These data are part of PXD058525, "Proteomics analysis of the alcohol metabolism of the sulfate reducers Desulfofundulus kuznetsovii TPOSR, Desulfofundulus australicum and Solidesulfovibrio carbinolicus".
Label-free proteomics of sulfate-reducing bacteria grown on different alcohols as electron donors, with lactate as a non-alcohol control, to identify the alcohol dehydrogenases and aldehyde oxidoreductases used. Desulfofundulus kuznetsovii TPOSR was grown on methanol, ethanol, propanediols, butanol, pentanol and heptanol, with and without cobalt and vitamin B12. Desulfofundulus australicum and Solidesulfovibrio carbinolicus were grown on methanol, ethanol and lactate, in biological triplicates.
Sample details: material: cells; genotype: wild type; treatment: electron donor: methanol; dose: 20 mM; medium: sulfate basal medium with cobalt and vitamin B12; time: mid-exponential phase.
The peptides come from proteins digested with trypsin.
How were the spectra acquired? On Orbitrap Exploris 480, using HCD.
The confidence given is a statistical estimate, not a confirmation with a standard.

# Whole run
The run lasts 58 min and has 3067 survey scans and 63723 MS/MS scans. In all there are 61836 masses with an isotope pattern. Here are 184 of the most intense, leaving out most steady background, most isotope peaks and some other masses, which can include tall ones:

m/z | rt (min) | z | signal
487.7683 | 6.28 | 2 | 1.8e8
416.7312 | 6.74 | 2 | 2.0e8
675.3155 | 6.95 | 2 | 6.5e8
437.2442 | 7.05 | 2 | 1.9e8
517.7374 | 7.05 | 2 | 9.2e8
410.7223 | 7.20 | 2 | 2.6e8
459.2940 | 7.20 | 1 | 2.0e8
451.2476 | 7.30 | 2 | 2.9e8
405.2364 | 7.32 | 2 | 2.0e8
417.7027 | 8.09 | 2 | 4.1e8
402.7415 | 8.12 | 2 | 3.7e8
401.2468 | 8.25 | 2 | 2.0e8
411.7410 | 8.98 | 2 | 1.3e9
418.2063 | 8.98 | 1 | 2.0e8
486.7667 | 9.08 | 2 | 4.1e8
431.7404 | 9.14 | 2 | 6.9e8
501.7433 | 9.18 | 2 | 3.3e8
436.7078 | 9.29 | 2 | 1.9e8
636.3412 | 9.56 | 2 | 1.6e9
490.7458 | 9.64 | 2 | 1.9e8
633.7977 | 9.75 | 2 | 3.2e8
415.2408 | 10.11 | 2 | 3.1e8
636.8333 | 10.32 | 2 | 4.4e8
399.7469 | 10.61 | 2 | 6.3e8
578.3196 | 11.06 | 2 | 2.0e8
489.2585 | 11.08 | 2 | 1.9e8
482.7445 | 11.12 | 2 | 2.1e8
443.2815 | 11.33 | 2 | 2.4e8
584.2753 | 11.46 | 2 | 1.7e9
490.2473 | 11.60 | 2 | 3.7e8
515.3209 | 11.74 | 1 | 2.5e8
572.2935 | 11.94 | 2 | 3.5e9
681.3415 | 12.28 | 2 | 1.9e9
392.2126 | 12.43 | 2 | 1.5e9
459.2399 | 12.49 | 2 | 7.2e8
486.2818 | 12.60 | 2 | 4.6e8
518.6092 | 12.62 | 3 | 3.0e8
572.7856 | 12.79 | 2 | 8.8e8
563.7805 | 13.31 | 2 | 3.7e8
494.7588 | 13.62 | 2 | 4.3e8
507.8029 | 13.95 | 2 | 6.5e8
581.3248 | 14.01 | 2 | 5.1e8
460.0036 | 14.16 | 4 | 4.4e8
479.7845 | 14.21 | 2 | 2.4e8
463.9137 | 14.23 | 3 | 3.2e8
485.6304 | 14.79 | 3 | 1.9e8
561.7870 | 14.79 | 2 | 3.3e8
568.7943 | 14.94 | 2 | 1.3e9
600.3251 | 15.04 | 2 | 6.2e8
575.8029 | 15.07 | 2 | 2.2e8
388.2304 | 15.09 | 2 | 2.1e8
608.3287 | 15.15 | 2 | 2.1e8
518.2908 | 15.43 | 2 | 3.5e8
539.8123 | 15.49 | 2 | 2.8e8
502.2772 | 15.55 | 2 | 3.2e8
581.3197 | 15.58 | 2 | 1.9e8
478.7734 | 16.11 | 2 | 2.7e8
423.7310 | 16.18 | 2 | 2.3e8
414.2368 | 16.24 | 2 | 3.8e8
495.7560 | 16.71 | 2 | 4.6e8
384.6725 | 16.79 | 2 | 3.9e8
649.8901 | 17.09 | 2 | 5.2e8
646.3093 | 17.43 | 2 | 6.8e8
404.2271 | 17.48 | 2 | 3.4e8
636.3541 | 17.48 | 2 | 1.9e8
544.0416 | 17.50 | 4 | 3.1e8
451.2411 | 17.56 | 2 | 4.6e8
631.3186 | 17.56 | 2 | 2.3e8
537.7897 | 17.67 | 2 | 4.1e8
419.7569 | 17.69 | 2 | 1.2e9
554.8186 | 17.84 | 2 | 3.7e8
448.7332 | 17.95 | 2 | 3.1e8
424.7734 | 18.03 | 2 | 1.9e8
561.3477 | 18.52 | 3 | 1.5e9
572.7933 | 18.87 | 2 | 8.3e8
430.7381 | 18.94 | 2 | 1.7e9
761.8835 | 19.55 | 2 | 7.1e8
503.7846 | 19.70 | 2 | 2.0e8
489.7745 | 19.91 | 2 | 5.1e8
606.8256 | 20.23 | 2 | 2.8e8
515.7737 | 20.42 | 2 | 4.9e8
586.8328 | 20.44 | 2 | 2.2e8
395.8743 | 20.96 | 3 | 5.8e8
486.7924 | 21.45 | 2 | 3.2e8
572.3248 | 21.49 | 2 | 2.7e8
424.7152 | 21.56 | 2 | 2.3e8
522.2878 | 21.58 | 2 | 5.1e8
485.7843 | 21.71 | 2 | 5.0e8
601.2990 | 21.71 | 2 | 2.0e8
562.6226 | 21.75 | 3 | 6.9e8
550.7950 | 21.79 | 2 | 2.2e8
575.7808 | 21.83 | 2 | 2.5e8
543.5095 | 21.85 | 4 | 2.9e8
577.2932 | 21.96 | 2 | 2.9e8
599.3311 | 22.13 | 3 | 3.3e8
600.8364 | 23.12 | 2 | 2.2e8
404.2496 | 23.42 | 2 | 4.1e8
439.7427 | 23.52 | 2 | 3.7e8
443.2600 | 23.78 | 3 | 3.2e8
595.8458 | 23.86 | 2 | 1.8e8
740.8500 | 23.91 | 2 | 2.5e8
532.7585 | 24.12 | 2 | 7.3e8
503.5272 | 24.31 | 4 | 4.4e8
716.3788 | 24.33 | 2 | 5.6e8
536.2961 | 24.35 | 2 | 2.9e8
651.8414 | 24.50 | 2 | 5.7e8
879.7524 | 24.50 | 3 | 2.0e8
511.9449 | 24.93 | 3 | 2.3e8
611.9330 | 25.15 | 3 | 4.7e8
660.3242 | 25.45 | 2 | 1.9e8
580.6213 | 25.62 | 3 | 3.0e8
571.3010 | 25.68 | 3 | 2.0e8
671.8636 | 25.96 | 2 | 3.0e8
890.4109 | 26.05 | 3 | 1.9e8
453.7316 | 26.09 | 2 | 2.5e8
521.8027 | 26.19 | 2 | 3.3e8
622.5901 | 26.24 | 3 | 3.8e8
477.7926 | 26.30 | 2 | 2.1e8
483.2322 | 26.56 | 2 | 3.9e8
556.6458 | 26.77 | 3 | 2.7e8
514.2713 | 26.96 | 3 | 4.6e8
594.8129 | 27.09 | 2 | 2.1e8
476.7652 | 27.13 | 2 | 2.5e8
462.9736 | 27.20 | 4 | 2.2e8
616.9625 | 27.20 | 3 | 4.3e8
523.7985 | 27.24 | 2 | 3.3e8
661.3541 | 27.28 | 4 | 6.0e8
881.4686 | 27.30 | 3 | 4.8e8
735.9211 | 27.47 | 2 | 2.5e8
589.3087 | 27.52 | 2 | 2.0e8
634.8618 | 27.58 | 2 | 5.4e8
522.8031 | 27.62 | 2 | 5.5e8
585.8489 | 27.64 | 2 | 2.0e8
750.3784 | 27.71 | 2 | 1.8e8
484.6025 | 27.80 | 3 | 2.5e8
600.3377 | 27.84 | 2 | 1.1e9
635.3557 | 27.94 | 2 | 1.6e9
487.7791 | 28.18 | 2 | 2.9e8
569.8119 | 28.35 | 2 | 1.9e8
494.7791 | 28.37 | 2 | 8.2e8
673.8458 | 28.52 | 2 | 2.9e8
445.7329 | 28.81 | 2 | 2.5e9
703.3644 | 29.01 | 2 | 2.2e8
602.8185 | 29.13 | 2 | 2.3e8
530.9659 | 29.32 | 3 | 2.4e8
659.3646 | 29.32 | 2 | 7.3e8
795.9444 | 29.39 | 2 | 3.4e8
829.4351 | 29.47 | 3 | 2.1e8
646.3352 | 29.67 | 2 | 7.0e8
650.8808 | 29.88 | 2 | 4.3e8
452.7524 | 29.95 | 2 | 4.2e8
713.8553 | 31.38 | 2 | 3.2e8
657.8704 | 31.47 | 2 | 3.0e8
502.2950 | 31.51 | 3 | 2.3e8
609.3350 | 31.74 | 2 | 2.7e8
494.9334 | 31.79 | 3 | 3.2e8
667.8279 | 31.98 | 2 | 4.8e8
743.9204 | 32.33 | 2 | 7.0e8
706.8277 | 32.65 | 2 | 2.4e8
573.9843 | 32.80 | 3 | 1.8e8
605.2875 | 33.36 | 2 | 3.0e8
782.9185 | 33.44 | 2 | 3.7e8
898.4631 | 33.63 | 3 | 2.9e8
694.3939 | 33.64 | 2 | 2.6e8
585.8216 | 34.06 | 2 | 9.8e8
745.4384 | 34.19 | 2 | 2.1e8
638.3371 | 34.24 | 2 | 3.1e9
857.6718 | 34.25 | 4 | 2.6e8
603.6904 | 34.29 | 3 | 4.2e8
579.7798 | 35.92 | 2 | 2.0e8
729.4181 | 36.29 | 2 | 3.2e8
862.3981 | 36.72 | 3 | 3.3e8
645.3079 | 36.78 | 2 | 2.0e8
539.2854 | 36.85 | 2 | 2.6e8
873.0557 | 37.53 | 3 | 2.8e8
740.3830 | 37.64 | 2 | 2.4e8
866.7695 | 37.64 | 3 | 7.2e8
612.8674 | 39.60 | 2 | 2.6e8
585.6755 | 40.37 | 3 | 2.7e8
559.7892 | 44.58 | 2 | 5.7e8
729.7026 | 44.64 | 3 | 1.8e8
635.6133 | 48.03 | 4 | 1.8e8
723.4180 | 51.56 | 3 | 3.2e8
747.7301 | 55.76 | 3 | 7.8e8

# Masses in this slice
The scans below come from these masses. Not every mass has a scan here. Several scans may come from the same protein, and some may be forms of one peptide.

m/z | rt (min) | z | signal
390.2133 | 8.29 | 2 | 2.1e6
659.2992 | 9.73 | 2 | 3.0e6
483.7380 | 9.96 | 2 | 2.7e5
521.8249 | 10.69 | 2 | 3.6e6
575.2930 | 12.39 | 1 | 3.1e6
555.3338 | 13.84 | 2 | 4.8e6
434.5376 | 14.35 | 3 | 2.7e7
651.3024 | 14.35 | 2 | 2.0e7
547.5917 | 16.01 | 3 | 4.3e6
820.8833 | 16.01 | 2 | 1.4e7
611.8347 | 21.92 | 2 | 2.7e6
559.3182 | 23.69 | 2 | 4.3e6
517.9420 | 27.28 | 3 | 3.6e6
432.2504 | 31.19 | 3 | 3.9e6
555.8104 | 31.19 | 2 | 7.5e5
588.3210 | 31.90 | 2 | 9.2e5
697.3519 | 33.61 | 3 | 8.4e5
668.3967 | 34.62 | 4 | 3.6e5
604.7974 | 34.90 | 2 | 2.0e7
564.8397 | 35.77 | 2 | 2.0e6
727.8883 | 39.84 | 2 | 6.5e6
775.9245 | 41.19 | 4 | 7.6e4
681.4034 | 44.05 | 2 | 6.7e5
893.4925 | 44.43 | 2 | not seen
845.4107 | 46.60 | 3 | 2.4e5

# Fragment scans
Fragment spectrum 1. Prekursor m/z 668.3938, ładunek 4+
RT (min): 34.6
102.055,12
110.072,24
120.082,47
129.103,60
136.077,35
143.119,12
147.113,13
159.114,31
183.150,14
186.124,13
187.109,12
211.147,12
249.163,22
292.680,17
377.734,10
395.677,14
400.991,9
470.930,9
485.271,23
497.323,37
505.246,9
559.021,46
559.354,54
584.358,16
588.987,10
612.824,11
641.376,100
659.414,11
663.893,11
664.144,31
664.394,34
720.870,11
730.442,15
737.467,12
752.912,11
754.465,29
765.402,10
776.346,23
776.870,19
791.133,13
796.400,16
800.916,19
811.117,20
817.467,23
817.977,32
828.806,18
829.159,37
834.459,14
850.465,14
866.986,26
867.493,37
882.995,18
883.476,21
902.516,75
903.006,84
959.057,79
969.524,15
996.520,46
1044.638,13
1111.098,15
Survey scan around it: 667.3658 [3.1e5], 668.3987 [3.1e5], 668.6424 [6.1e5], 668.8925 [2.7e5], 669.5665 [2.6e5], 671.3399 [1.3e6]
Proposed peptide: SVLGDGVRPDARPLSIVALLGSPKPR (fairly confident, 90%)
Source protein: NADPH-dependent FMN reductase (C3Y92_00115, A0A4P6HF02, Solidesulfovibrio carbinolicus)
Assignments: [(159.11, "a2"), (183.15, "internal PL-CO"), (187.11, "b2"), (211.15, "internal PL"), (249.16, "y4(2+)"), (292.68, "y5(2+)"), (377.73, "y7(2+)"), (497.32, "y4"), (559.02, "y16(3+)"), (559.35, "y16(3+) 13C"), (584.36, "y5"), (641.38, "y6"), (663.89, "prec-H2O(4+)"), (664.14, "prec-NH3(4+)"), (664.39, "prec-NH3(4+) 13C"), (754.47, "y7"), (791.13, "y23(3+)"), (817.47, "b16(2+)"), (866.99, "b17(2+)"), (867.49, "b17(2+) 13C"), (902.52, "b18(2+)"), (959.06, "b19(2+)"), (996.52, "b10")]

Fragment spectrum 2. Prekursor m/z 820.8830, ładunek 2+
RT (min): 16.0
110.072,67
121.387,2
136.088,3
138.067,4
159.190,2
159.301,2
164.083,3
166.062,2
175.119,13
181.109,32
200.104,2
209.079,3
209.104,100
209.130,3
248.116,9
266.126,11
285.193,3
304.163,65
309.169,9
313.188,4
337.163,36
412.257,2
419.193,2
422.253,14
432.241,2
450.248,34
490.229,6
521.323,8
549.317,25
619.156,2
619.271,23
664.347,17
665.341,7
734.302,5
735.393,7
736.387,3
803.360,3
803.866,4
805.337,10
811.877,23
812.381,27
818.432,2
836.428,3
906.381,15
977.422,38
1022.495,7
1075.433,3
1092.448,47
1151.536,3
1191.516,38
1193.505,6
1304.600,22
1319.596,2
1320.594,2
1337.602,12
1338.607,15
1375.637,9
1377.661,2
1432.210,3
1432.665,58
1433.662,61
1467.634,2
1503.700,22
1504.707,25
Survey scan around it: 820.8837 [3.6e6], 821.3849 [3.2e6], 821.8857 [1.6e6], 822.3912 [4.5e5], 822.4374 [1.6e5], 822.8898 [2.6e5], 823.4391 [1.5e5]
Proposed peptide: HAGALVDATADEADER (confident, 99%)
Source protein: DUF883 domain-containing protein (C3Y92_00885, A0A4P6HJA3, Solidesulfovibrio carbinolicus)
Assignments: [(110.07, "immonium H"), (175.12, "y1"), (181.11, "a2"), (200.10, "internal AGA"), (209.10, "b2"), (248.12, "b3-H2O"), (266.13, "b3"), (304.16, "y2"), (309.17, "a4"), (313.19, "internal AGAL"), (337.16, "b4"), (419.19, "y3"), (422.25, "a5"), (432.24, "b5-H2O"), (450.25, "b5"), (490.23, "y4"), (521.32, "a6"), (549.32, "b6"), (619.27, "y5"), (664.35, "b7"), (734.30, "y6"), (805.34, "y7"), (811.88, "prec-H2O(2+)"), (812.38, "prec-H2O(2+) 13C"), (836.43, "b9"), (906.38, "y8"), (977.42, "y9"), (1022.50, "b11"), (1092.45, "y10"), (1151.54, "b12"), (1191.52, "y11"), (1304.60, "y12"), (1319.60, "b14-H2O"), (1320.59, "b14-H2O 13C"), (1337.60, "b14"), (1338.61, "b14 13C"), (1375.64, "y13"), (1432.67, "y14"), (1433.66, "y14 13C"), (1503.70, "y15"), (1504.71, "y15 13C")]

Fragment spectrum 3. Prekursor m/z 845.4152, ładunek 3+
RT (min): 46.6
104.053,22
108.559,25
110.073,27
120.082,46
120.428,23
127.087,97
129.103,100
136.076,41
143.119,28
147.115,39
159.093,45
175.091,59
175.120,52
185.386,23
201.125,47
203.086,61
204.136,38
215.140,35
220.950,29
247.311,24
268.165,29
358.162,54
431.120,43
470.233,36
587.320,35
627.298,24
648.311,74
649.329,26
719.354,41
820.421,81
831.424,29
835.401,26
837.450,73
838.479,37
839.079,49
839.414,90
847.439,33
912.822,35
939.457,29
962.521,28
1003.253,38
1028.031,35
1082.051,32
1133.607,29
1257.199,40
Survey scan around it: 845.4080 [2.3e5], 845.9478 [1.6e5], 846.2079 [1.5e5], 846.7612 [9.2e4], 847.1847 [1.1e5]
Proposed peptide: none found

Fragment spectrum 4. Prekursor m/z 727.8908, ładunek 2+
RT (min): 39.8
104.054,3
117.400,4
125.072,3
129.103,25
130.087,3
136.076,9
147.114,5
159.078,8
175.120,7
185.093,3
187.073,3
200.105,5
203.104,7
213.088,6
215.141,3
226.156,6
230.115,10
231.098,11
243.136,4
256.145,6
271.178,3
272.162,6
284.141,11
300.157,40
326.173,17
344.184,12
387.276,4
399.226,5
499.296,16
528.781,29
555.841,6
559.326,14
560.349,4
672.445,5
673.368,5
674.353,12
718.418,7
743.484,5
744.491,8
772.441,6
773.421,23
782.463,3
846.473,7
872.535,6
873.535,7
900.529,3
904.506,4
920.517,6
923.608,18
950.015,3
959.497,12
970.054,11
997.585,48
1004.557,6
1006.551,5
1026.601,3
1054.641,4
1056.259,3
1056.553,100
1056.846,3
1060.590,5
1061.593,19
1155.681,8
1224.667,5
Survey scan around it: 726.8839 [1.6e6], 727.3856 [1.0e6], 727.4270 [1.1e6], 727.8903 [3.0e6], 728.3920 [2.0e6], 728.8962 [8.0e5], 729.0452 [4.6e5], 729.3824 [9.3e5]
Proposed peptide: ADIVPWVDGDVLR (confident, 99%)
Source protein: Methyltransferase type 11 domain-containing protein (C3Y92_20295, A0A4P6HSC7, Solidesulfovibrio carbinolicus)
Assignments: [(159.08, "a2"), (175.12, "y1"), (187.07, "b2"), (256.15, "internal PW-CO"), (271.18, "y2-NH3"), (272.16, "a3"), (284.14, "internal PW"), (300.16, "b3"), (387.28, "y3"), (399.23, "b4"), (528.78, "y9(2+)"), (559.33, "y5"), (674.35, "y6"), (773.42, "y7"), (959.50, "y8"), (1056.55, "y9")]
Further peaks fit a co-eluting peptide: TGAYGMEALALSLR (2+), giving b3 230.12, y6 672.45, y7 743.48, y10 1060.59

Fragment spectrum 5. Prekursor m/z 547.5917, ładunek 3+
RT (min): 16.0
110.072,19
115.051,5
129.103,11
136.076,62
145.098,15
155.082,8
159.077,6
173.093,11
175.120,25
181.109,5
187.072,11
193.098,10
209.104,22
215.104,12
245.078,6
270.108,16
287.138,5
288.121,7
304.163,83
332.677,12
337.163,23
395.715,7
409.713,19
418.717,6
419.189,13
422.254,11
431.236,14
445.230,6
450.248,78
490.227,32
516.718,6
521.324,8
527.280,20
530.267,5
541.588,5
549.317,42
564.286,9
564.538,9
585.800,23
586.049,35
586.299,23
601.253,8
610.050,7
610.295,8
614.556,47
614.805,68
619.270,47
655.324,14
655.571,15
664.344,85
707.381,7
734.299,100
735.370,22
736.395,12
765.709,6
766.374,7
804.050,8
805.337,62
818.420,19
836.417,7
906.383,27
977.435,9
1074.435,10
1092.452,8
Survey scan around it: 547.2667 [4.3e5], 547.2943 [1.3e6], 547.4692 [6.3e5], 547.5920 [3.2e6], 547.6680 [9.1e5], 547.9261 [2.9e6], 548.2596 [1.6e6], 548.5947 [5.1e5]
The same neutral mass as scan 2, in a different charge state and at about the same time. Shared peaks include scan 2's y2, y3, y4, y5, y6, y7, y8 and y10.
Proposed peptide: HAGALVDATADEADER (confident, 99%)
Source protein: DUF883 domain-containing protein (C3Y92_00885, A0A4P6HJA3, Solidesulfovibrio carbinolicus)
Assignments: [(110.07, "immonium H"), (145.10, "internal AT-CO"), (155.08, "internal AT-H2O"), (159.08, "internal DA-CO"), (173.09, "internal AT"), (175.12, "y1"), (181.11, "a2"), (187.07, "internal DA"), (209.10, "b2"), (215.10, "internal VD"), (245.08, "internal DE"), (270.11, "internal DAT-H2O"), (287.14, "y2-NH3"), (288.12, "internal DAT"), (304.16, "y2"), (332.68, "b7(2+)"), (337.16, "b4"), (409.71, "b9-H2O(2+)"), (418.72, "b9(2+)"), (419.19, "y3"), (422.25, "a5"), (445.23, "b10-H2O(2+)"), (450.25, "b5"), (490.23, "y4"), (521.32, "a6"), (541.59, "prec-H2O(3+)"), (549.32, "b6"), (619.27, "y5"), (664.34, "b7"), (734.30, "y6"), (805.34, "y7"), (818.42, "b9-H2O"), (906.38, "y8"), (1074.44, "y10-H2O"), (1092.45, "y10")]

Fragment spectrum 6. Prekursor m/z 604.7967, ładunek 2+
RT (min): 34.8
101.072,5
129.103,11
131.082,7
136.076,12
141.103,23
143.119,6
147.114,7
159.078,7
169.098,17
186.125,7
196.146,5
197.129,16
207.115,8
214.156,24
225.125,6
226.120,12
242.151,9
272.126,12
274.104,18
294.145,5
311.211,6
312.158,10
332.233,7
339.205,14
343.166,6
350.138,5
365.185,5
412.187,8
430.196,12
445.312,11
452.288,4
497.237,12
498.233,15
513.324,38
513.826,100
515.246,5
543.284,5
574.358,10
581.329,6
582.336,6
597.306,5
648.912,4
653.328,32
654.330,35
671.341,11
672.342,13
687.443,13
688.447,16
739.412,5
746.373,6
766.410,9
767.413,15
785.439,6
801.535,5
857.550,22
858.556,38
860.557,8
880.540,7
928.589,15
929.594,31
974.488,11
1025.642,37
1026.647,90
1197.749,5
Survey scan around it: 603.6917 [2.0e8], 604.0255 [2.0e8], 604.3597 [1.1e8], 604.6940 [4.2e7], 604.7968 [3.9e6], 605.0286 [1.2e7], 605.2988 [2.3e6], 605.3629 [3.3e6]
Proposed peptide: YADLDDLLDR (fairly confident, 90%)
Source protein: DUF883 domain-containing protein (C3Y92_00885, A0A4P6HJA3, Solidesulfovibrio carbinolicus)
Assignments: [(136.08, "immonium Y"), (207.12, "a2"), (350.14, "b3"), (746.37, "y6"), (974.49, "y8")]
Further peaks fit a co-eluting peptide: QLSADVGIPAGLIELGKK (3+), giving y1 147.11, b2 242.15, y4 445.31, b5 515.25, y5 574.36, b7 671.34, y6 687.44, y8 857.55, y10 1025.64

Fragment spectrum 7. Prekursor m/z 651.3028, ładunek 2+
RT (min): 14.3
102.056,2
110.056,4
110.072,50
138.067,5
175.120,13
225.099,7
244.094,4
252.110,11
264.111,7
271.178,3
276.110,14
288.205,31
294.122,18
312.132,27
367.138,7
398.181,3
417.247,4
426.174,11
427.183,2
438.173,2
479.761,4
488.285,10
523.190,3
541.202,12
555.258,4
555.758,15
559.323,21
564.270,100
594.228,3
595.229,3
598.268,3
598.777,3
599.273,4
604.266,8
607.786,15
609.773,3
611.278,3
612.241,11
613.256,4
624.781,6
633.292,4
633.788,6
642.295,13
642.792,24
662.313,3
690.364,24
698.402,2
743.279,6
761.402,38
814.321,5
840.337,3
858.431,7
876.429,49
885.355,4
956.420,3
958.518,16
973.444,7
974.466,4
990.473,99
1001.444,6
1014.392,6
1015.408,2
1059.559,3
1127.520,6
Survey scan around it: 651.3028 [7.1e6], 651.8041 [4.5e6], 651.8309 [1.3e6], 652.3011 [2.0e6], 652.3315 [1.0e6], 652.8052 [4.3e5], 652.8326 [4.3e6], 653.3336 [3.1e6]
Proposed peptide: SSHNDAMAAELR (confident, 99%)
Source protein: DUF883 domain-containing protein (C3Y92_00885, A0A4P6HJA3, Solidesulfovibrio carbinolicus)
Assignments: [(102.06, "immonium E"), (110.07, "immonium H"), (175.12, "y1"), (225.10, "internal SH"), (252.11, "internal HN"), (271.18, "y2-NH3"), (288.21, "y2"), (294.12, "b3-H2O"), (312.13, "b3"), (367.14, "internal HND"), (398.18, "a4"), (417.25, "y3"), (426.17, "b4"), (438.17, "internal HNDA"), (488.29, "y4"), (523.19, "b5-H2O"), (541.20, "b5"), (555.26, "y10-H2O(2+)"), (555.76, "y10-NH3(2+)"), (559.32, "y5"), (564.27, "y10(2+)"), (594.23, "b6-H2O"), (598.78, "y11-H2O(2+)"), (599.27, "y11-NH3(2+)"), (607.79, "y11(2+)"), (612.24, "b6"), (642.30, "prec-H2O(2+)"), (642.79, "prec-NH3(2+)"), (690.36, "y6"), (743.28, "b7"), (761.40, "y7"), (814.32, "b8"), (876.43, "y8"), (885.36, "b9"), (973.44, "y9-NH3"), (990.47, "y9"), (1014.39, "b10")]

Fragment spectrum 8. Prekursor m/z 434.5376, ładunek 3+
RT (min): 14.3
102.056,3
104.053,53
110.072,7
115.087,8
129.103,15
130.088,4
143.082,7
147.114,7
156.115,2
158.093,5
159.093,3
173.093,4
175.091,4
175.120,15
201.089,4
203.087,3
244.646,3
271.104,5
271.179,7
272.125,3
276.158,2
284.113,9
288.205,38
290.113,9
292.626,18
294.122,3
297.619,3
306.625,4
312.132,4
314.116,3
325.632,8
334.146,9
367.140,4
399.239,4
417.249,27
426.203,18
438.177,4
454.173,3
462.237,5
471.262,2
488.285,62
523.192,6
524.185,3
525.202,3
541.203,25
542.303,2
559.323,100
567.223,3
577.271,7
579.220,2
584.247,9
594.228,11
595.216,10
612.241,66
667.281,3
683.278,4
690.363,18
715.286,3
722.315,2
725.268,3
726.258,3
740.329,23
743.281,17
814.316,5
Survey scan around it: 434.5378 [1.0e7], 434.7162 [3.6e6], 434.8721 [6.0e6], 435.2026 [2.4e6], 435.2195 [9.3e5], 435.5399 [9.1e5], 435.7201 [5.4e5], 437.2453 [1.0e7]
The same neutral mass as scan 7, at another charge and at about the same time. Shared peaks include scan 7's b7, b8, y1, y2, y3, y4, y5 and y6.
Proposed peptide: SSHNDAMAAELR (confident, 99%)
Source protein: DUF883 domain-containing protein (C3Y92_00885, A0A4P6HJA3, Solidesulfovibrio carbinolicus)
Assignments: [(102.06, "immonium E"), (104.05, "immonium M"), (110.07, "immonium H"), (115.09, "internal AA-CO"), (143.08, "internal AA"), (158.09, "y1-NH3"), (173.09, "internal AE-CO"), (175.09, "internal AM-CO"), (175.12, "y1"), (201.09, "internal AE"), (203.09, "internal AM"), (244.65, "y4(2+)"), (271.10, "b5(2+)"), (271.18, "y2-NH3"), (272.13, "internal AAE"), (288.21, "y2"), (294.12, "b3-H2O"), (297.62, "b6-H2O(2+)"), (306.63, "b6(2+)"), (312.13, "b3"), (367.14, "internal HND"), (399.24, "y3-H2O"), (417.25, "y3"), (438.18, "internal HNDA"), (454.17, "internal SHND"), (471.26, "y4-NH3"), (488.29, "y4"), (523.19, "b5-H2O"), (541.20, "b5"), (559.32, "y5"), (584.25, "a6"), (594.23, "b6-H2O"), (595.22, "b6-NH3"), (612.24, "b6"), (690.36, "y6"), (715.29, "a7"), (725.27, "b7-H2O"), (726.26, "b7-NH3"), (743.28, "b7"), (814.32, "b8")]

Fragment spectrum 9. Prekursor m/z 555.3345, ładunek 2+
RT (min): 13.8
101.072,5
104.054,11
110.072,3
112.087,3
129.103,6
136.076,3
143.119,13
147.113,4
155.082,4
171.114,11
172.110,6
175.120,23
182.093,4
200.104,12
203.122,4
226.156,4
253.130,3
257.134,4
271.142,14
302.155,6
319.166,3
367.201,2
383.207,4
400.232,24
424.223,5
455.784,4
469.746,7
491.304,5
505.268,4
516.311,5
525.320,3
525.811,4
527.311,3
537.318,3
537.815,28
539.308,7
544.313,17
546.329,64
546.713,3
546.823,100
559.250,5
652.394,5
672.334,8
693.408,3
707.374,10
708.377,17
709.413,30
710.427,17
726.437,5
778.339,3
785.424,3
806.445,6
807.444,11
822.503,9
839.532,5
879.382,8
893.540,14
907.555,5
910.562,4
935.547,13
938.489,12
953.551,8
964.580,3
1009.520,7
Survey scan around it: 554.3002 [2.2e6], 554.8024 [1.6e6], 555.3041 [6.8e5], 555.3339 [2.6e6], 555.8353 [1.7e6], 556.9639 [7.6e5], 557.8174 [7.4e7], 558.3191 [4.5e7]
Proposed peptide: QAALGLRPGAR (confident, 99%)
Source protein: Methyltransferase type 11 domain-containing protein (C3Y92_20295, A0A4P6HSC7, Solidesulfovibrio carbinolicus)
Assignments: [(101.07, "a1"), (112.09, "immonium R-NH3"), (155.08, "internal PG"), (172.11, "a2"), (175.12, "y1"), (182.09, "b2-H2O"), (200.10, "b2"), (253.13, "b3-H2O"), (271.14, "b3"), (367.20, "b4-NH3"), (383.21, "y4-NH3"), (400.23, "y4"), (424.22, "b5-NH3"), (455.78, "y9(2+)"), (491.30, "y10(2+)"), (539.31, "y5-NH3"), (546.33, "prec-H2O(2+)"), (546.82, "prec-NH3(2+)"), (652.39, "y6-NH3"), (693.41, "b7-NH3"), (709.41, "y7-NH3"), (710.43, "b7"), (726.44, "y7"), (822.50, "y8-NH3"), (839.53, "y8"), (893.54, "y9-NH3"), (907.56, "a10"), (910.56, "y9"), (935.55, "b10"), (964.58, "y10-NH3")]
Further peaks fit a co-eluting peptide: VAMVYPKGDK (2+), giving y1 147.11, b2 171.11, b3 302.16, y5 544.31, y6 707.37, y7 806.45

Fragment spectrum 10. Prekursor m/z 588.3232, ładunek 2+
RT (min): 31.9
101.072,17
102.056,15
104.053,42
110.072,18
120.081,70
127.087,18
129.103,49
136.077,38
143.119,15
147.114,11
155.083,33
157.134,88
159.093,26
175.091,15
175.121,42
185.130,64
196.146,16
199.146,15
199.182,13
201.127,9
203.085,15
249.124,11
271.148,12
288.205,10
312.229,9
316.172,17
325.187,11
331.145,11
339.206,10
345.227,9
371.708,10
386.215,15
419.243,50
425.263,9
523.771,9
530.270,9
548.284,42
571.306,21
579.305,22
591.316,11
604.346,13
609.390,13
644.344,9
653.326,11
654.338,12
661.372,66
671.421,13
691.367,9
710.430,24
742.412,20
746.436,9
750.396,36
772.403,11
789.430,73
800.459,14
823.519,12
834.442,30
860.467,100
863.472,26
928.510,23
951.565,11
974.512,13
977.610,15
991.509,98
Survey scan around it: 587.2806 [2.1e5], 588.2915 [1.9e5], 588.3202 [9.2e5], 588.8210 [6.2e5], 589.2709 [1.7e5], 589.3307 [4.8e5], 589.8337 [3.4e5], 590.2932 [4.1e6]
Proposed peptide: AIMAQLEPFR (fairly confident, 90%)
Source protein: Methyltransferase type 11 domain-containing protein (C3Y92_20295, A0A4P6HSC7, Solidesulfovibrio carbinolicus)
Assignments: [(101.07, "immonium Q"), (102.06, "immonium E"), (104.05, "immonium M"), (120.08, "immonium F"), (157.13, "a2"), (175.09, "internal MA-CO"), (175.12, "y1"), (185.13, "b2"), (203.09, "internal MA"), (316.17, "b3"), (331.15, "internal MAQ"), (386.22, "y6-H2O(2+)"), (419.24, "y3"), (530.27, "y4-H2O"), (548.28, "y4"), (644.34, "y5-NH3"), (661.37, "y5"), (772.40, "y6-NH3"), (789.43, "y6"), (860.47, "y7"), (991.51, "y8")]

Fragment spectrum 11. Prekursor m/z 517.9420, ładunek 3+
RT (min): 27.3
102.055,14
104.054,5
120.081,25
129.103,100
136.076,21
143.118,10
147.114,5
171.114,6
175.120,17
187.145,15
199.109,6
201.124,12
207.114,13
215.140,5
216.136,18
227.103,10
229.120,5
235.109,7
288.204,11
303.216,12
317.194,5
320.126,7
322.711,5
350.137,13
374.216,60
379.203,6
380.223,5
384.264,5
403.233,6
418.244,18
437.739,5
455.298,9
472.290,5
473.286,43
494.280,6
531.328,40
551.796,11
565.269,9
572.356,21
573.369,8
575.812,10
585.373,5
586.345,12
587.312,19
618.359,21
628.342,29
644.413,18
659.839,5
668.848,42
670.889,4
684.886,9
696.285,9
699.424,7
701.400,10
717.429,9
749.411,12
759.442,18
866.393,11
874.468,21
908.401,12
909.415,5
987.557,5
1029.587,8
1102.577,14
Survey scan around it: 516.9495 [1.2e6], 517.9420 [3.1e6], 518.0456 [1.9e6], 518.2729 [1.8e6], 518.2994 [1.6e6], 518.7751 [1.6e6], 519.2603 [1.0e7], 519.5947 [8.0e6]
Proposed peptide: SKYADLDDLLDRK (confident, 99%)
Source protein: DUF883 domain-containing protein (C3Y92_00885, A0A4P6HJA3, Solidesulfovibrio carbinolicus)
Assignments: [(129.10, "y1-H2O"), (136.08, "immonium Y"), (147.11, "y1"), (199.11, "b2-NH3"), (216.14, "b2"), (303.22, "y2"), (322.71, "y5(2+)"), (350.14, "internal YAD"), (379.20, "b3"), (380.22, "y6(2+)"), (418.24, "y3"), (437.74, "y7(2+)"), (494.28, "y8(2+)"), (531.33, "y4"), (551.80, "y9(2+)"), (565.27, "b5"), (587.31, "y10(2+)"), (644.41, "y5"), (659.84, "y11-H2O(2+)"), (668.85, "y11(2+)"), (759.44, "y6"), (874.47, "y7"), (908.40, "b8"), (987.56, "y8"), (1102.58, "y9")]
Further peaks fit a co-eluting peptide: KALAAMLSKDPEIEVVGAAR (4+), giving y1 175.12, y3 317.19, y4 374.22, b4 384.26, b5 455.30, y5 473.29, y6 572.36, b6 586.35, b7 699.42, y7 701.40, b10 1029.59

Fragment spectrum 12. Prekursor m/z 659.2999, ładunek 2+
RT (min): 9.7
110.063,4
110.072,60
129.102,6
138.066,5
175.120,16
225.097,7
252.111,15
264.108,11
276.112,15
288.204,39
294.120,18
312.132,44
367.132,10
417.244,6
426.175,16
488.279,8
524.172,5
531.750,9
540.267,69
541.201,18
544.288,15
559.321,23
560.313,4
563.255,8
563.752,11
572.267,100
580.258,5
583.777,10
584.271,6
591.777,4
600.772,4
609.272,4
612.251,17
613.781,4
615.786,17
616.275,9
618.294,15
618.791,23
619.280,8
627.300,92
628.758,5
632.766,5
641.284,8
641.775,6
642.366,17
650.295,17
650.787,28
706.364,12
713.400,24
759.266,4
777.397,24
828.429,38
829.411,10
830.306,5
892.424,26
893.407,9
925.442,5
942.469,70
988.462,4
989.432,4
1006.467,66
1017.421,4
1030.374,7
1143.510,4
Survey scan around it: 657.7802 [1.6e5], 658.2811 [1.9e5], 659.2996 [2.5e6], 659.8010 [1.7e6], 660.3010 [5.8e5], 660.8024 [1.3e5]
Relative to scan 7, this peptide measures about 15.99 Da heavier. The peaks in common include scan 7's b3, b4, b5, y1, y2, y3, y4 and y5. Moved by the same mass: scan 7's b7 to 759.27, b8 to 830.31, y6 to 706.36, y7 to 777.40, y8 to 892.42.
Proposed peptide: SSHNDAM[+15.9949]AAELR (confident, 99%)
Source protein: DUF883 domain-containing protein (C3Y92_00885, A0A4P6HJA3, Solidesulfovibrio carbinolicus)
Assignments: [(110.07, "immonium H"), (175.12, "y1"), (252.11, "internal HN"), (288.20, "y2"), (294.12, "b3-H2O"), (312.13, "b3"), (417.24, "y3"), (426.18, "b4"), (488.28, "y4"), (524.17, "b5-NH3"), (540.27, "y10-CH4SO(2+)"), (541.20, "b5"), (559.32, "y5"), (563.26, "y10-H2O(2+)"), (563.75, "y10-NH3(2+)"), (572.27, "y10(2+)"), (615.79, "y11(2+)"), (627.30, "prec-CH4SO(2+)"), (650.30, "prec-H2O(2+)"), (650.79, "prec-NH3(2+)"), (706.36, "y6"), (713.40, "y7-CH4SO"), (759.27, "b7"), (777.40, "y7"), (828.43, "y8-CH4SO"), (830.31, "b8"), (892.42, "y8"), (942.47, "y9-CH4SO"), (988.46, "y9-H2O"), (989.43, "y9-NH3"), (1006.47, "y9")]

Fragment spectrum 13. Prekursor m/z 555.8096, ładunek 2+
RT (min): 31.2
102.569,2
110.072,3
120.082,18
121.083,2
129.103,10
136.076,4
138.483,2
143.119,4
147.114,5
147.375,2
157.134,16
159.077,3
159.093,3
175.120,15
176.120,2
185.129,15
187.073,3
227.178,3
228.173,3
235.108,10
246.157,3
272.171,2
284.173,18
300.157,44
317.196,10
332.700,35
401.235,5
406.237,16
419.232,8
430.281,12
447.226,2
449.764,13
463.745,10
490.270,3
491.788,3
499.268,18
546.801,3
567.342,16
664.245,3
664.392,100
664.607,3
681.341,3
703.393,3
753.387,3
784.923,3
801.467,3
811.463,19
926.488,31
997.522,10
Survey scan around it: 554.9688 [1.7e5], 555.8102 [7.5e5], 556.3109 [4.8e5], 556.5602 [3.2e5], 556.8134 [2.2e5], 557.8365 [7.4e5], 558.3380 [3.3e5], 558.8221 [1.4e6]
Proposed peptide: LADFPHLAAR (confident, 99%)
Source protein: Methyltransferase type 11 domain-containing protein (C3Y92_20295, A0A4P6HSC7, Solidesulfovibrio carbinolicus)
Assignments: [(110.07, "immonium H"), (120.08, "immonium F"), (121.08, "immonium F 13C"), (157.13, "a2"), (159.08, "internal AD-CO"), (175.12, "y1"), (185.13, "b2"), (187.07, "internal AD"), (246.16, "y2"), (284.17, "y5(2+)"), (300.16, "b3"), (317.20, "y3"), (332.70, "y6(2+)"), (406.24, "y7(2+)"), (419.23, "a4"), (430.28, "y4"), (447.23, "b4"), (463.75, "y8(2+)"), (490.27, "y9-H2O(2+)"), (499.27, "y9(2+)"), (546.80, "prec-H2O(2+)"), (567.34, "y5"), (664.39, "y6"), (681.34, "b6"), (811.46, "y7"), (926.49, "y8"), (997.52, "y9")]

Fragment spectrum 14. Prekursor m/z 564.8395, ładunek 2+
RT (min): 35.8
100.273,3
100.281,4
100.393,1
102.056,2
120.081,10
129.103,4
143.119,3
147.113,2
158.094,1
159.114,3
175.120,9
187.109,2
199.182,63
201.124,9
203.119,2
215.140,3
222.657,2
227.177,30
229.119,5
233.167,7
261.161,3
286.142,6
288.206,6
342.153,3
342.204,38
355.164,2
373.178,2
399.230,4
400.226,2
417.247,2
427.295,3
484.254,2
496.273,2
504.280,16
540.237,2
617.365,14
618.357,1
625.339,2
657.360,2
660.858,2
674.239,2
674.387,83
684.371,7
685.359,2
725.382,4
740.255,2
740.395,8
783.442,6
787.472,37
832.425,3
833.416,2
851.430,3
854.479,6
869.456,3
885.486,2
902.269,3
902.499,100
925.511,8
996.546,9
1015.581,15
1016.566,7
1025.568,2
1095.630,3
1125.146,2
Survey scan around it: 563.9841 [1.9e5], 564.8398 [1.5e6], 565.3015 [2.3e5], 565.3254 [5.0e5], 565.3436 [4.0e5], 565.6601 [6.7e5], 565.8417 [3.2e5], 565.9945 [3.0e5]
Proposed peptide: LLDIGLSELR (confident, 99%)
Source protein: Methyltransferase type 11 domain-containing protein (C3Y92_20295, A0A4P6HSC7, Solidesulfovibrio carbinolicus)
Assignments: [(102.06, "immonium E"), (158.09, "y1-NH3"), (175.12, "y1"), (199.18, "a2"), (201.12, "internal LS"), (227.18, "b2"), (229.12, "internal LD"), (286.14, "internal DIG"), (288.21, "y2"), (342.20, "b3"), (417.25, "y3"), (504.28, "y4"), (617.37, "y5"), (657.36, "y6-NH3"), (674.39, "y6"), (787.47, "y7"), (902.50, "y8"), (1015.58, "y9")]
Further peaks fit a co-eluting peptide: ILSVGEVAAAVTVEAHK (3+), giving y1 147.11, y4 484.25, y6 684.37, y7 783.44, y8 854.48, y9 925.51, y10 996.55

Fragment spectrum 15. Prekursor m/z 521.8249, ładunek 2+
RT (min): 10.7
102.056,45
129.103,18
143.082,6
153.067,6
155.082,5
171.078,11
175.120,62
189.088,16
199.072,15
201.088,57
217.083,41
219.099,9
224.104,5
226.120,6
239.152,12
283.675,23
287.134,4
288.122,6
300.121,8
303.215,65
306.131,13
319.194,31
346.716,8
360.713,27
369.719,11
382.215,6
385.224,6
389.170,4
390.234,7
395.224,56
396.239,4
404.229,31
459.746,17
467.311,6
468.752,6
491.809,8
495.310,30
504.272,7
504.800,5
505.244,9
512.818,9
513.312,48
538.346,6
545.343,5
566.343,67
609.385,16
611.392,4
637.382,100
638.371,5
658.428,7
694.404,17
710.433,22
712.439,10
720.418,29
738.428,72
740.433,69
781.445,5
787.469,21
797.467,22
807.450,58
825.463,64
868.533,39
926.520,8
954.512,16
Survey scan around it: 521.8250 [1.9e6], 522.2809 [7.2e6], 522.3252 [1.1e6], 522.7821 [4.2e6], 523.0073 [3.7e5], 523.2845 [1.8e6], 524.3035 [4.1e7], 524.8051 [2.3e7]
Proposed peptide: VRELLEKR (confident, 99%)
Source protein: DUF883 domain-containing protein (C3Y92_00885, A0A4P6HJA3, Solidesulfovibrio carbinolicus)
Assignments: [(102.06, "immonium E"), (175.12, "y1"), (239.15, "b2-NH3"), (303.22, "y2"), (385.22, "b3"), (512.82, "prec-H2O(2+)"), (513.31, "prec-NH3(2+)"), (545.34, "y4"), (611.39, "b5"), (658.43, "y5"), (712.44, "a6"), (740.43, "b6"), (787.47, "y6"), (868.53, "b7")]
Further peaks fit a co-eluting peptide: RPAAVAATSEA (2+), giving y2 219.10, y3 306.13, b4 396.24, b5 495.31, b6 566.34, b7 637.38, b8 738.43, b9 825.46

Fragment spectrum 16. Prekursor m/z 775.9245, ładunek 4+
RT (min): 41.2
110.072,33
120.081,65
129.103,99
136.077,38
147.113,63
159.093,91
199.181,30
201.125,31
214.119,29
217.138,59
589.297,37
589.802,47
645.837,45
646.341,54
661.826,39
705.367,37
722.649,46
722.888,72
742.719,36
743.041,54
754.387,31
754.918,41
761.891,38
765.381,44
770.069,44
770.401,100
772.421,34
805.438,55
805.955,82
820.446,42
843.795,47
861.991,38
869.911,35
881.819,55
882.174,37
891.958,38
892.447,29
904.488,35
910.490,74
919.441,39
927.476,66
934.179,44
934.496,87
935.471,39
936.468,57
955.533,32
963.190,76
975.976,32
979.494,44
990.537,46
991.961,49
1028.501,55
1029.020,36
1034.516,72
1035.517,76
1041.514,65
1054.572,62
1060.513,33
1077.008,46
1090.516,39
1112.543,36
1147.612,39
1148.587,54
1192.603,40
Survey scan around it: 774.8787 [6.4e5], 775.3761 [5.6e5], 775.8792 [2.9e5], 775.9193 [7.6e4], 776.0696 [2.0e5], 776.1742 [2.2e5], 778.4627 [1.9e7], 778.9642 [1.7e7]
Proposed peptide: GGVSASLANHVQAWLTGHGAVVRPFSLAAAR (fairly confident, 90%)
Source protein: NADPH-dependent FMN reductase (C3Y92_00115, A0A4P6HF02, Solidesulfovibrio carbinolicus)
Assignments: [(110.07, "immonium H"), (120.08, "immonium F"), (159.09, "immonium W"), (214.12, "b3"), (754.92, "y15(2+)"), (805.44, "y16(2+)"), (843.80, "y24(3+)"), (861.99, "y17(2+)"), (910.49, "y26(3+)"), (934.18, "y27(3+)"), (963.19, "y28(3+)"), (990.54, "y19(2+)"), (1054.57, "y20(2+)"), (1192.60, "b13")]

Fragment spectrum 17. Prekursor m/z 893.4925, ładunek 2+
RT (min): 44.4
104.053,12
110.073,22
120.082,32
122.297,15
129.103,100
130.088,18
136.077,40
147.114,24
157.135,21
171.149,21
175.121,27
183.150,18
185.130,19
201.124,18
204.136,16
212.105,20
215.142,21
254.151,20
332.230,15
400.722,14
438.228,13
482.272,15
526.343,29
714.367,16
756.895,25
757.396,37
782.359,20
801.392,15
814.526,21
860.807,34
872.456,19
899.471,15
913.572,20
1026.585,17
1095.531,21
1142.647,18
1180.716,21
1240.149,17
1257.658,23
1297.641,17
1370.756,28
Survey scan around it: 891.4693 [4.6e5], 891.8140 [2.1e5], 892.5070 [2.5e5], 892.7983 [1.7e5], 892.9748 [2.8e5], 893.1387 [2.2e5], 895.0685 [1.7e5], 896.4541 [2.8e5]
Proposed peptide: unknown

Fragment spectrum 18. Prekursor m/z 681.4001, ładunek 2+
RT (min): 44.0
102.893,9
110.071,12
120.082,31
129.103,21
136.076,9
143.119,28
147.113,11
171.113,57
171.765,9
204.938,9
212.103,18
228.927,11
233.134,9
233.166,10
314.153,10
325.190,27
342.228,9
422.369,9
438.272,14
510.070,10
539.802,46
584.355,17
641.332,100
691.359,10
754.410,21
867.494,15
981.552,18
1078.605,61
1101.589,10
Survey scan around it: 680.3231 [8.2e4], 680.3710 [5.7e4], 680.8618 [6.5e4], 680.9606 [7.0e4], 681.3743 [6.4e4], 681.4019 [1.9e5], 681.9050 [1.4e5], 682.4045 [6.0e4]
Proposed peptide: AVLPNLLPYFSK (confident, 99%)
Source protein: NADPH-dependent FMN reductase (C3Y92_00115, A0A4P6HF02, Solidesulfovibrio carbinolicus)
Assignments: [(120.08, "immonium F"), (129.10, "y1-H2O"), (136.08, "immonium Y"), (143.12, "a2"), (147.11, "y1"), (171.11, "b2"), (212.10, "internal PN"), (325.19, "internal LPN"), (438.27, "internal LPNL"), (539.80, "y9(2+)"), (641.33, "y5"), (754.41, "y6"), (867.49, "y7"), (981.55, "y8"), (1078.61, "y9")]

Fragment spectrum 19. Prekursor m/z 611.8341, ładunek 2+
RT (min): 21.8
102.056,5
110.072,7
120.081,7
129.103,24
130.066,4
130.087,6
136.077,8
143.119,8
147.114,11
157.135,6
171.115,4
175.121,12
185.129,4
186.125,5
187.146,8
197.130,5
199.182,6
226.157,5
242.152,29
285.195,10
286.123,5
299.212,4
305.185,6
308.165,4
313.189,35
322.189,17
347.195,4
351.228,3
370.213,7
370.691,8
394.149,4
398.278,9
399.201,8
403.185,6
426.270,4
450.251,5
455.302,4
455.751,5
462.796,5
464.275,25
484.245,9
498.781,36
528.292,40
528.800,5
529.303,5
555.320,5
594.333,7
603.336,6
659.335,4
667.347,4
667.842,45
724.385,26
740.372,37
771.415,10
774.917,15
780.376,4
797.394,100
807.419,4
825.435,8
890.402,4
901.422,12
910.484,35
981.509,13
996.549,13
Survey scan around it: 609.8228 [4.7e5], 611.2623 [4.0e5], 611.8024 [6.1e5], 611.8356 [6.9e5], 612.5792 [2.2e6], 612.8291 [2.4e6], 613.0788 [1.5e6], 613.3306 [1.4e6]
Proposed peptide: AGLAIGPDGPQAR (confident, 99%)
Source protein: Methyltransferase type 11 domain-containing protein (C3Y92_20295, A0A4P6HSC7, Solidesulfovibrio carbinolicus)
Assignments: [(143.12, "internal GL-CO"), (157.14, "internal LA-CO"), (171.12, "internal GL"), (175.12, "y1"), (185.13, "internal LA"), (242.15, "b3"), (285.20, "a4"), (313.19, "b4"), (370.69, "y7(2+)"), (398.28, "a5"), (399.20, "y8(2+)"), (426.27, "b5"), (528.29, "y5"), (740.37, "y7"), (780.38, "y8-NH3"), (797.39, "y8"), (910.48, "y9"), (981.51, "y10")]

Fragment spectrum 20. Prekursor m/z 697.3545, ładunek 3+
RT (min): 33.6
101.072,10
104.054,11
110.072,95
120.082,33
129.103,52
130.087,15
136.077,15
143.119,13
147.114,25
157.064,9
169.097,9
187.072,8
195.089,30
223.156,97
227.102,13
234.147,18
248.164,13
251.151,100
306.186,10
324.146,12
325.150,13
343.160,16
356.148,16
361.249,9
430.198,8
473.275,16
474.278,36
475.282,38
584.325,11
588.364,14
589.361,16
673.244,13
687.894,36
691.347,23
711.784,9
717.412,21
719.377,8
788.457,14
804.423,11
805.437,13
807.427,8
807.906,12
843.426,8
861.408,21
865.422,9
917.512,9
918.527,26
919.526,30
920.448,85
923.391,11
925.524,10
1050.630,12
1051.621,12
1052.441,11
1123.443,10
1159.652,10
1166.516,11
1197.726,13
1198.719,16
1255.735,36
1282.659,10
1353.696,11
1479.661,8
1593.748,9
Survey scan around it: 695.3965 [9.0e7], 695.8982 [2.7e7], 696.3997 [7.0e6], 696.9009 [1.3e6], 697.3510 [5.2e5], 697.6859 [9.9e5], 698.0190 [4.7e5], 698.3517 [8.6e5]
Proposed peptide: HLPEEMADLEHAGAEVLTK (fairly confident, 90%)
Source protein: Fusaric acid resistance protein (C3Y92_04450, A0A4V0YQJ6, Solidesulfovibrio carbinolicus)
Assignments: [(104.05, "immonium M"), (110.07, "immonium H"), (129.10, "y1-H2O"), (130.09, "y1-NH3"), (147.11, "y1"), (187.07, "internal AD"), (223.16, "a2"), (227.10, "internal PE"), (248.16, "y2"), (251.15, "b2"), (356.15, "internal PEE"), (361.25, "y3"), (584.33, "y11(2+)"), (589.36, "y5"), (691.35, "prec-H2O(3+)"), (717.41, "y7"), (788.46, "y8"), (920.45, "y17(2+)"), (923.39, "b8"), (925.52, "y9"), (1282.66, "y12"), (1353.70, "y13")]

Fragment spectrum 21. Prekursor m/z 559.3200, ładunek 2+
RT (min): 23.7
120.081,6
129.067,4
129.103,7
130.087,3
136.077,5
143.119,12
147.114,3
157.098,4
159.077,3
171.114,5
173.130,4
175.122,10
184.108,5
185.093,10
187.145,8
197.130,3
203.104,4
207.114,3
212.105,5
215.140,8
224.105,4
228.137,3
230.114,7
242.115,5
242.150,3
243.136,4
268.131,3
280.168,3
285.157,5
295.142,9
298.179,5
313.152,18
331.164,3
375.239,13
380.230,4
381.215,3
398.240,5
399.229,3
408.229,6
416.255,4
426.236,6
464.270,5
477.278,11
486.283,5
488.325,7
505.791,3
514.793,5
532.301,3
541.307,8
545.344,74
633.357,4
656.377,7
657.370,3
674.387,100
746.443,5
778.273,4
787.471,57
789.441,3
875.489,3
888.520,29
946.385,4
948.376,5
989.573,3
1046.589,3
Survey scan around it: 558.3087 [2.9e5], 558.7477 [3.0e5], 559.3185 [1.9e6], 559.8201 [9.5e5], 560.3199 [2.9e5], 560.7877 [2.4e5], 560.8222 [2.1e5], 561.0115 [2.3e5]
Proposed peptide: AGTTLEGITVR (confident, 99%)
Source protein: Methyltransferase type 11 domain-containing protein (C3Y92_20295, A0A4P6HSC7, Solidesulfovibrio carbinolicus)
Assignments: [(129.07, "b2"), (143.12, "internal GI-CO"), (159.08, "internal GT"), (171.11, "internal GI"), (175.12, "y1"), (185.09, "internal TT-H2O"), (187.15, "internal TL-CO"), (197.13, "internal TL-H2O"), (203.10, "internal TT"), (212.11, "b3-H2O"), (215.14, "internal TL"), (230.11, "b3"), (243.14, "internal LE"), (313.15, "b4-H2O"), (331.16, "b4"), (375.24, "y3"), (426.24, "b5-H2O"), (486.28, "y9-H2O(2+)"), (488.33, "y4"), (514.79, "y10-H2O(2+)"), (545.34, "y5"), (656.38, "y6-H2O"), (674.39, "y6"), (787.47, "y7"), (888.52, "y8"), (989.57, "y9"), (1046.59, "y10")]

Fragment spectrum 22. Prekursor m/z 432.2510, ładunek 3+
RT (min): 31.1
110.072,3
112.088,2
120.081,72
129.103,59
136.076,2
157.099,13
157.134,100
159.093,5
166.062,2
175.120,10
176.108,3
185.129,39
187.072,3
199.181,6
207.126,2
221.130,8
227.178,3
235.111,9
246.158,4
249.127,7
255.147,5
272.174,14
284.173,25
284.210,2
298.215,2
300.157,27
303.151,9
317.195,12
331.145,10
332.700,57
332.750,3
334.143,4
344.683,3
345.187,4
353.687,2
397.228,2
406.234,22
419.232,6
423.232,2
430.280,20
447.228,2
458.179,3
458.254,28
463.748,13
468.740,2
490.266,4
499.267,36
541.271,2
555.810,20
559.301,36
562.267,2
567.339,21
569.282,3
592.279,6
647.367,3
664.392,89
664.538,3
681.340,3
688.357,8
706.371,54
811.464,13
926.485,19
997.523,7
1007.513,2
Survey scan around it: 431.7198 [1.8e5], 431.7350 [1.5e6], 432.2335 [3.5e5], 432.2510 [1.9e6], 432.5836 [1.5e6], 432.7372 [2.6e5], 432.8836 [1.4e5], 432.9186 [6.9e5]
Compared with scan 13, this peptide measures about 184.13 Da heavier. The two peak together, so the shorter may have broken off the longer in the ion source. The peaks in common include scan 13's y6, y6(2+), y7, y7(2+), y8, y8(2+), y9 and y9(2+).
Proposed peptide: ALLADFPHLAAR (confident, 99%)
Source protein: Methyltransferase type 11 domain-containing protein (C3Y92_20295, A0A4P6HSC7, Solidesulfovibrio carbinolicus)
Assignments: [(110.07, "immonium H"), (112.09, "immonium R-NH3"), (120.08, "immonium F"), (157.13, "a2"), (175.12, "y1"), (185.13, "b2"), (187.07, "internal AD"), (199.18, "internal LL-CO"), (227.18, "internal LL"), (246.16, "y2"), (284.17, "y5(2+)"), (298.22, "b3"), (300.16, "internal LAD"), (317.20, "y3"), (332.70, "y6(2+)"), (334.14, "internal ADF"), (406.23, "y7(2+)"), (430.28, "y4"), (447.23, "internal LADF"), (463.75, "y8(2+)"), (490.27, "y9-H2O(2+)"), (499.27, "y9(2+)"), (555.81, "y10(2+)"), (567.34, "y5"), (647.37, "y6-NH3"), (664.39, "y6"), (811.46, "y7"), (926.49, "y8"), (997.52, "y9")]

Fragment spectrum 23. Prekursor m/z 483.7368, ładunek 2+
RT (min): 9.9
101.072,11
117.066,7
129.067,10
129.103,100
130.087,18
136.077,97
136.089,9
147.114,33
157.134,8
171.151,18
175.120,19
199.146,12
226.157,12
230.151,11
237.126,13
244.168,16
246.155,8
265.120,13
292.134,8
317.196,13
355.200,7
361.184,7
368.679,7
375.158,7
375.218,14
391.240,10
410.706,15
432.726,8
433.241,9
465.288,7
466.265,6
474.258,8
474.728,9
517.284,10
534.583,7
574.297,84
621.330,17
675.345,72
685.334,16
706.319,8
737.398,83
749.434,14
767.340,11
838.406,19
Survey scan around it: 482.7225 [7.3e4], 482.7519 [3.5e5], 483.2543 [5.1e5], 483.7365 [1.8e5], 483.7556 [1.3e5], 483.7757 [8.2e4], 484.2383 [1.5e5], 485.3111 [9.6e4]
Proposed peptide: GAYTGAEAAR (confident, 99%)
Source protein: Two-component system response regulator (C3Y92_17545, A0A4P6I4M4, Solidesulfovibrio carbinolicus)
Assignments: [(101.07, "a2"), (129.07, "b2"), (136.08, "immonium Y"), (175.12, "y1"), (237.13, "internal YT-CO"), (246.16, "y2"), (265.12, "internal YT"), (292.13, "b3"), (317.20, "y3"), (410.71, "y8-H2O(2+)"), (474.73, "prec-H2O(2+)"), (517.28, "y5"), (574.30, "y6"), (675.35, "y7"), (838.41, "y8")]

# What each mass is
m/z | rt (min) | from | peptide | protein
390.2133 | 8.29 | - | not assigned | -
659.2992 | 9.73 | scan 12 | SSHNDAM[+15.9949]AAELR | DUF883 domain-containing protein (A0A4P6HJA3)
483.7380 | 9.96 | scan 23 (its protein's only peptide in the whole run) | GAYTGAEAAR | Two-component system response regulator (A0A4P6I4M4) (rests on one peptide)
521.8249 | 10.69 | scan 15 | VRELLEKR | DUF883 domain-containing protein (A0A4P6HJA3)
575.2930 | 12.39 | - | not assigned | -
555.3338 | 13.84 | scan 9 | QAALGLRPGAR | Methyltransferase type 11 domain-containing protein (A0A4P6HSC7)
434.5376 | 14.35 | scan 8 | SSHNDAMAAELR | DUF883 domain-containing protein (A0A4P6HJA3)
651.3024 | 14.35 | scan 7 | SSHNDAMAAELR | DUF883 domain-containing protein (A0A4P6HJA3)
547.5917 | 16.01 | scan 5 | HAGALVDATADEADER | DUF883 domain-containing protein (A0A4P6HJA3)
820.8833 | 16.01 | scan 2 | HAGALVDATADEADER | DUF883 domain-containing protein (A0A4P6HJA3)
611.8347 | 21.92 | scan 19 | AGLAIGPDGPQAR | Methyltransferase type 11 domain-containing protein (A0A4P6HSC7)
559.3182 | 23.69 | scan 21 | AGTTLEGITVR | Methyltransferase type 11 domain-containing protein (A0A4P6HSC7)
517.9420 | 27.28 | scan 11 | SKYADLDDLLDRK | DUF883 domain-containing protein (A0A4P6HJA3)
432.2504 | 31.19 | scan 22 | ALLADFPHLAAR | Methyltransferase type 11 domain-containing protein (A0A4P6HSC7)
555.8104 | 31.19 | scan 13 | LADFPHLAAR | Methyltransferase type 11 domain-containing protein (A0A4P6HSC7)
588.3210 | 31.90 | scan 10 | AIMAQLEPFR | Methyltransferase type 11 domain-containing protein (A0A4P6HSC7)
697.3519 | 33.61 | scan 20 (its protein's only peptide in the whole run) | HLPEEMADLEHAGAEVLTK | Fusaric acid resistance protein (A0A4V0YQJ6) (rests on one peptide)
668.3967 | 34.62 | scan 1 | SVLGDGVRPDARPLSIVALLGSPKPR | NADPH-dependent FMN reductase (A0A4P6HF02)
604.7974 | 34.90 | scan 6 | YADLDDLLDR | DUF883 domain-containing protein (A0A4P6HJA3)
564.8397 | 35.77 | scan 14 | LLDIGLSELR | Methyltransferase type 11 domain-containing protein (A0A4P6HSC7)
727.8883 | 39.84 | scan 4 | ADIVPWVDGDVLR | Methyltransferase type 11 domain-containing protein (A0A4P6HSC7)
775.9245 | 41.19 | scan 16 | GGVSASLANHVQAWLTGHGAVVRPFSLAAAR | NADPH-dependent FMN reductase (A0A4P6HF02)
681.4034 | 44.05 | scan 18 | AVLPNLLPYFSK | NADPH-dependent FMN reductase (A0A4P6HF02)
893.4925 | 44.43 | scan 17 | not assigned | -
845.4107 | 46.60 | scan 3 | not assigned | -

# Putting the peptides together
- Scans 1, 16 and 18: 3 peptides of NADPH-dependent FMN reductase (C3Y92_00115, A0A4P6HF02, Solidesulfovibrio carbinolicus). These scans cover residues 104-115 and 185-241 of its 425 residues.
- Scans 2, 5, 6, 7, 8, 11, 12 and 15: 5 peptides of DUF883 domain-containing protein (C3Y92_00885, A0A4P6HJA3, Solidesulfovibrio carbinolicus). These scans cover residues 5-16, 21-36, 40-47 and 53-65 of its 98 residues.
- Scans 4, 9, 10, 13, 14, 19, 21 and 22: 8 peptides of Methyltransferase type 11 domain-containing protein (C3Y92_20295, A0A4P6HSC7, Solidesulfovibrio carbinolicus). These scans cover residues 15-35, 245-269, 322-334, 375-385 and 410-419 of its 446 residues.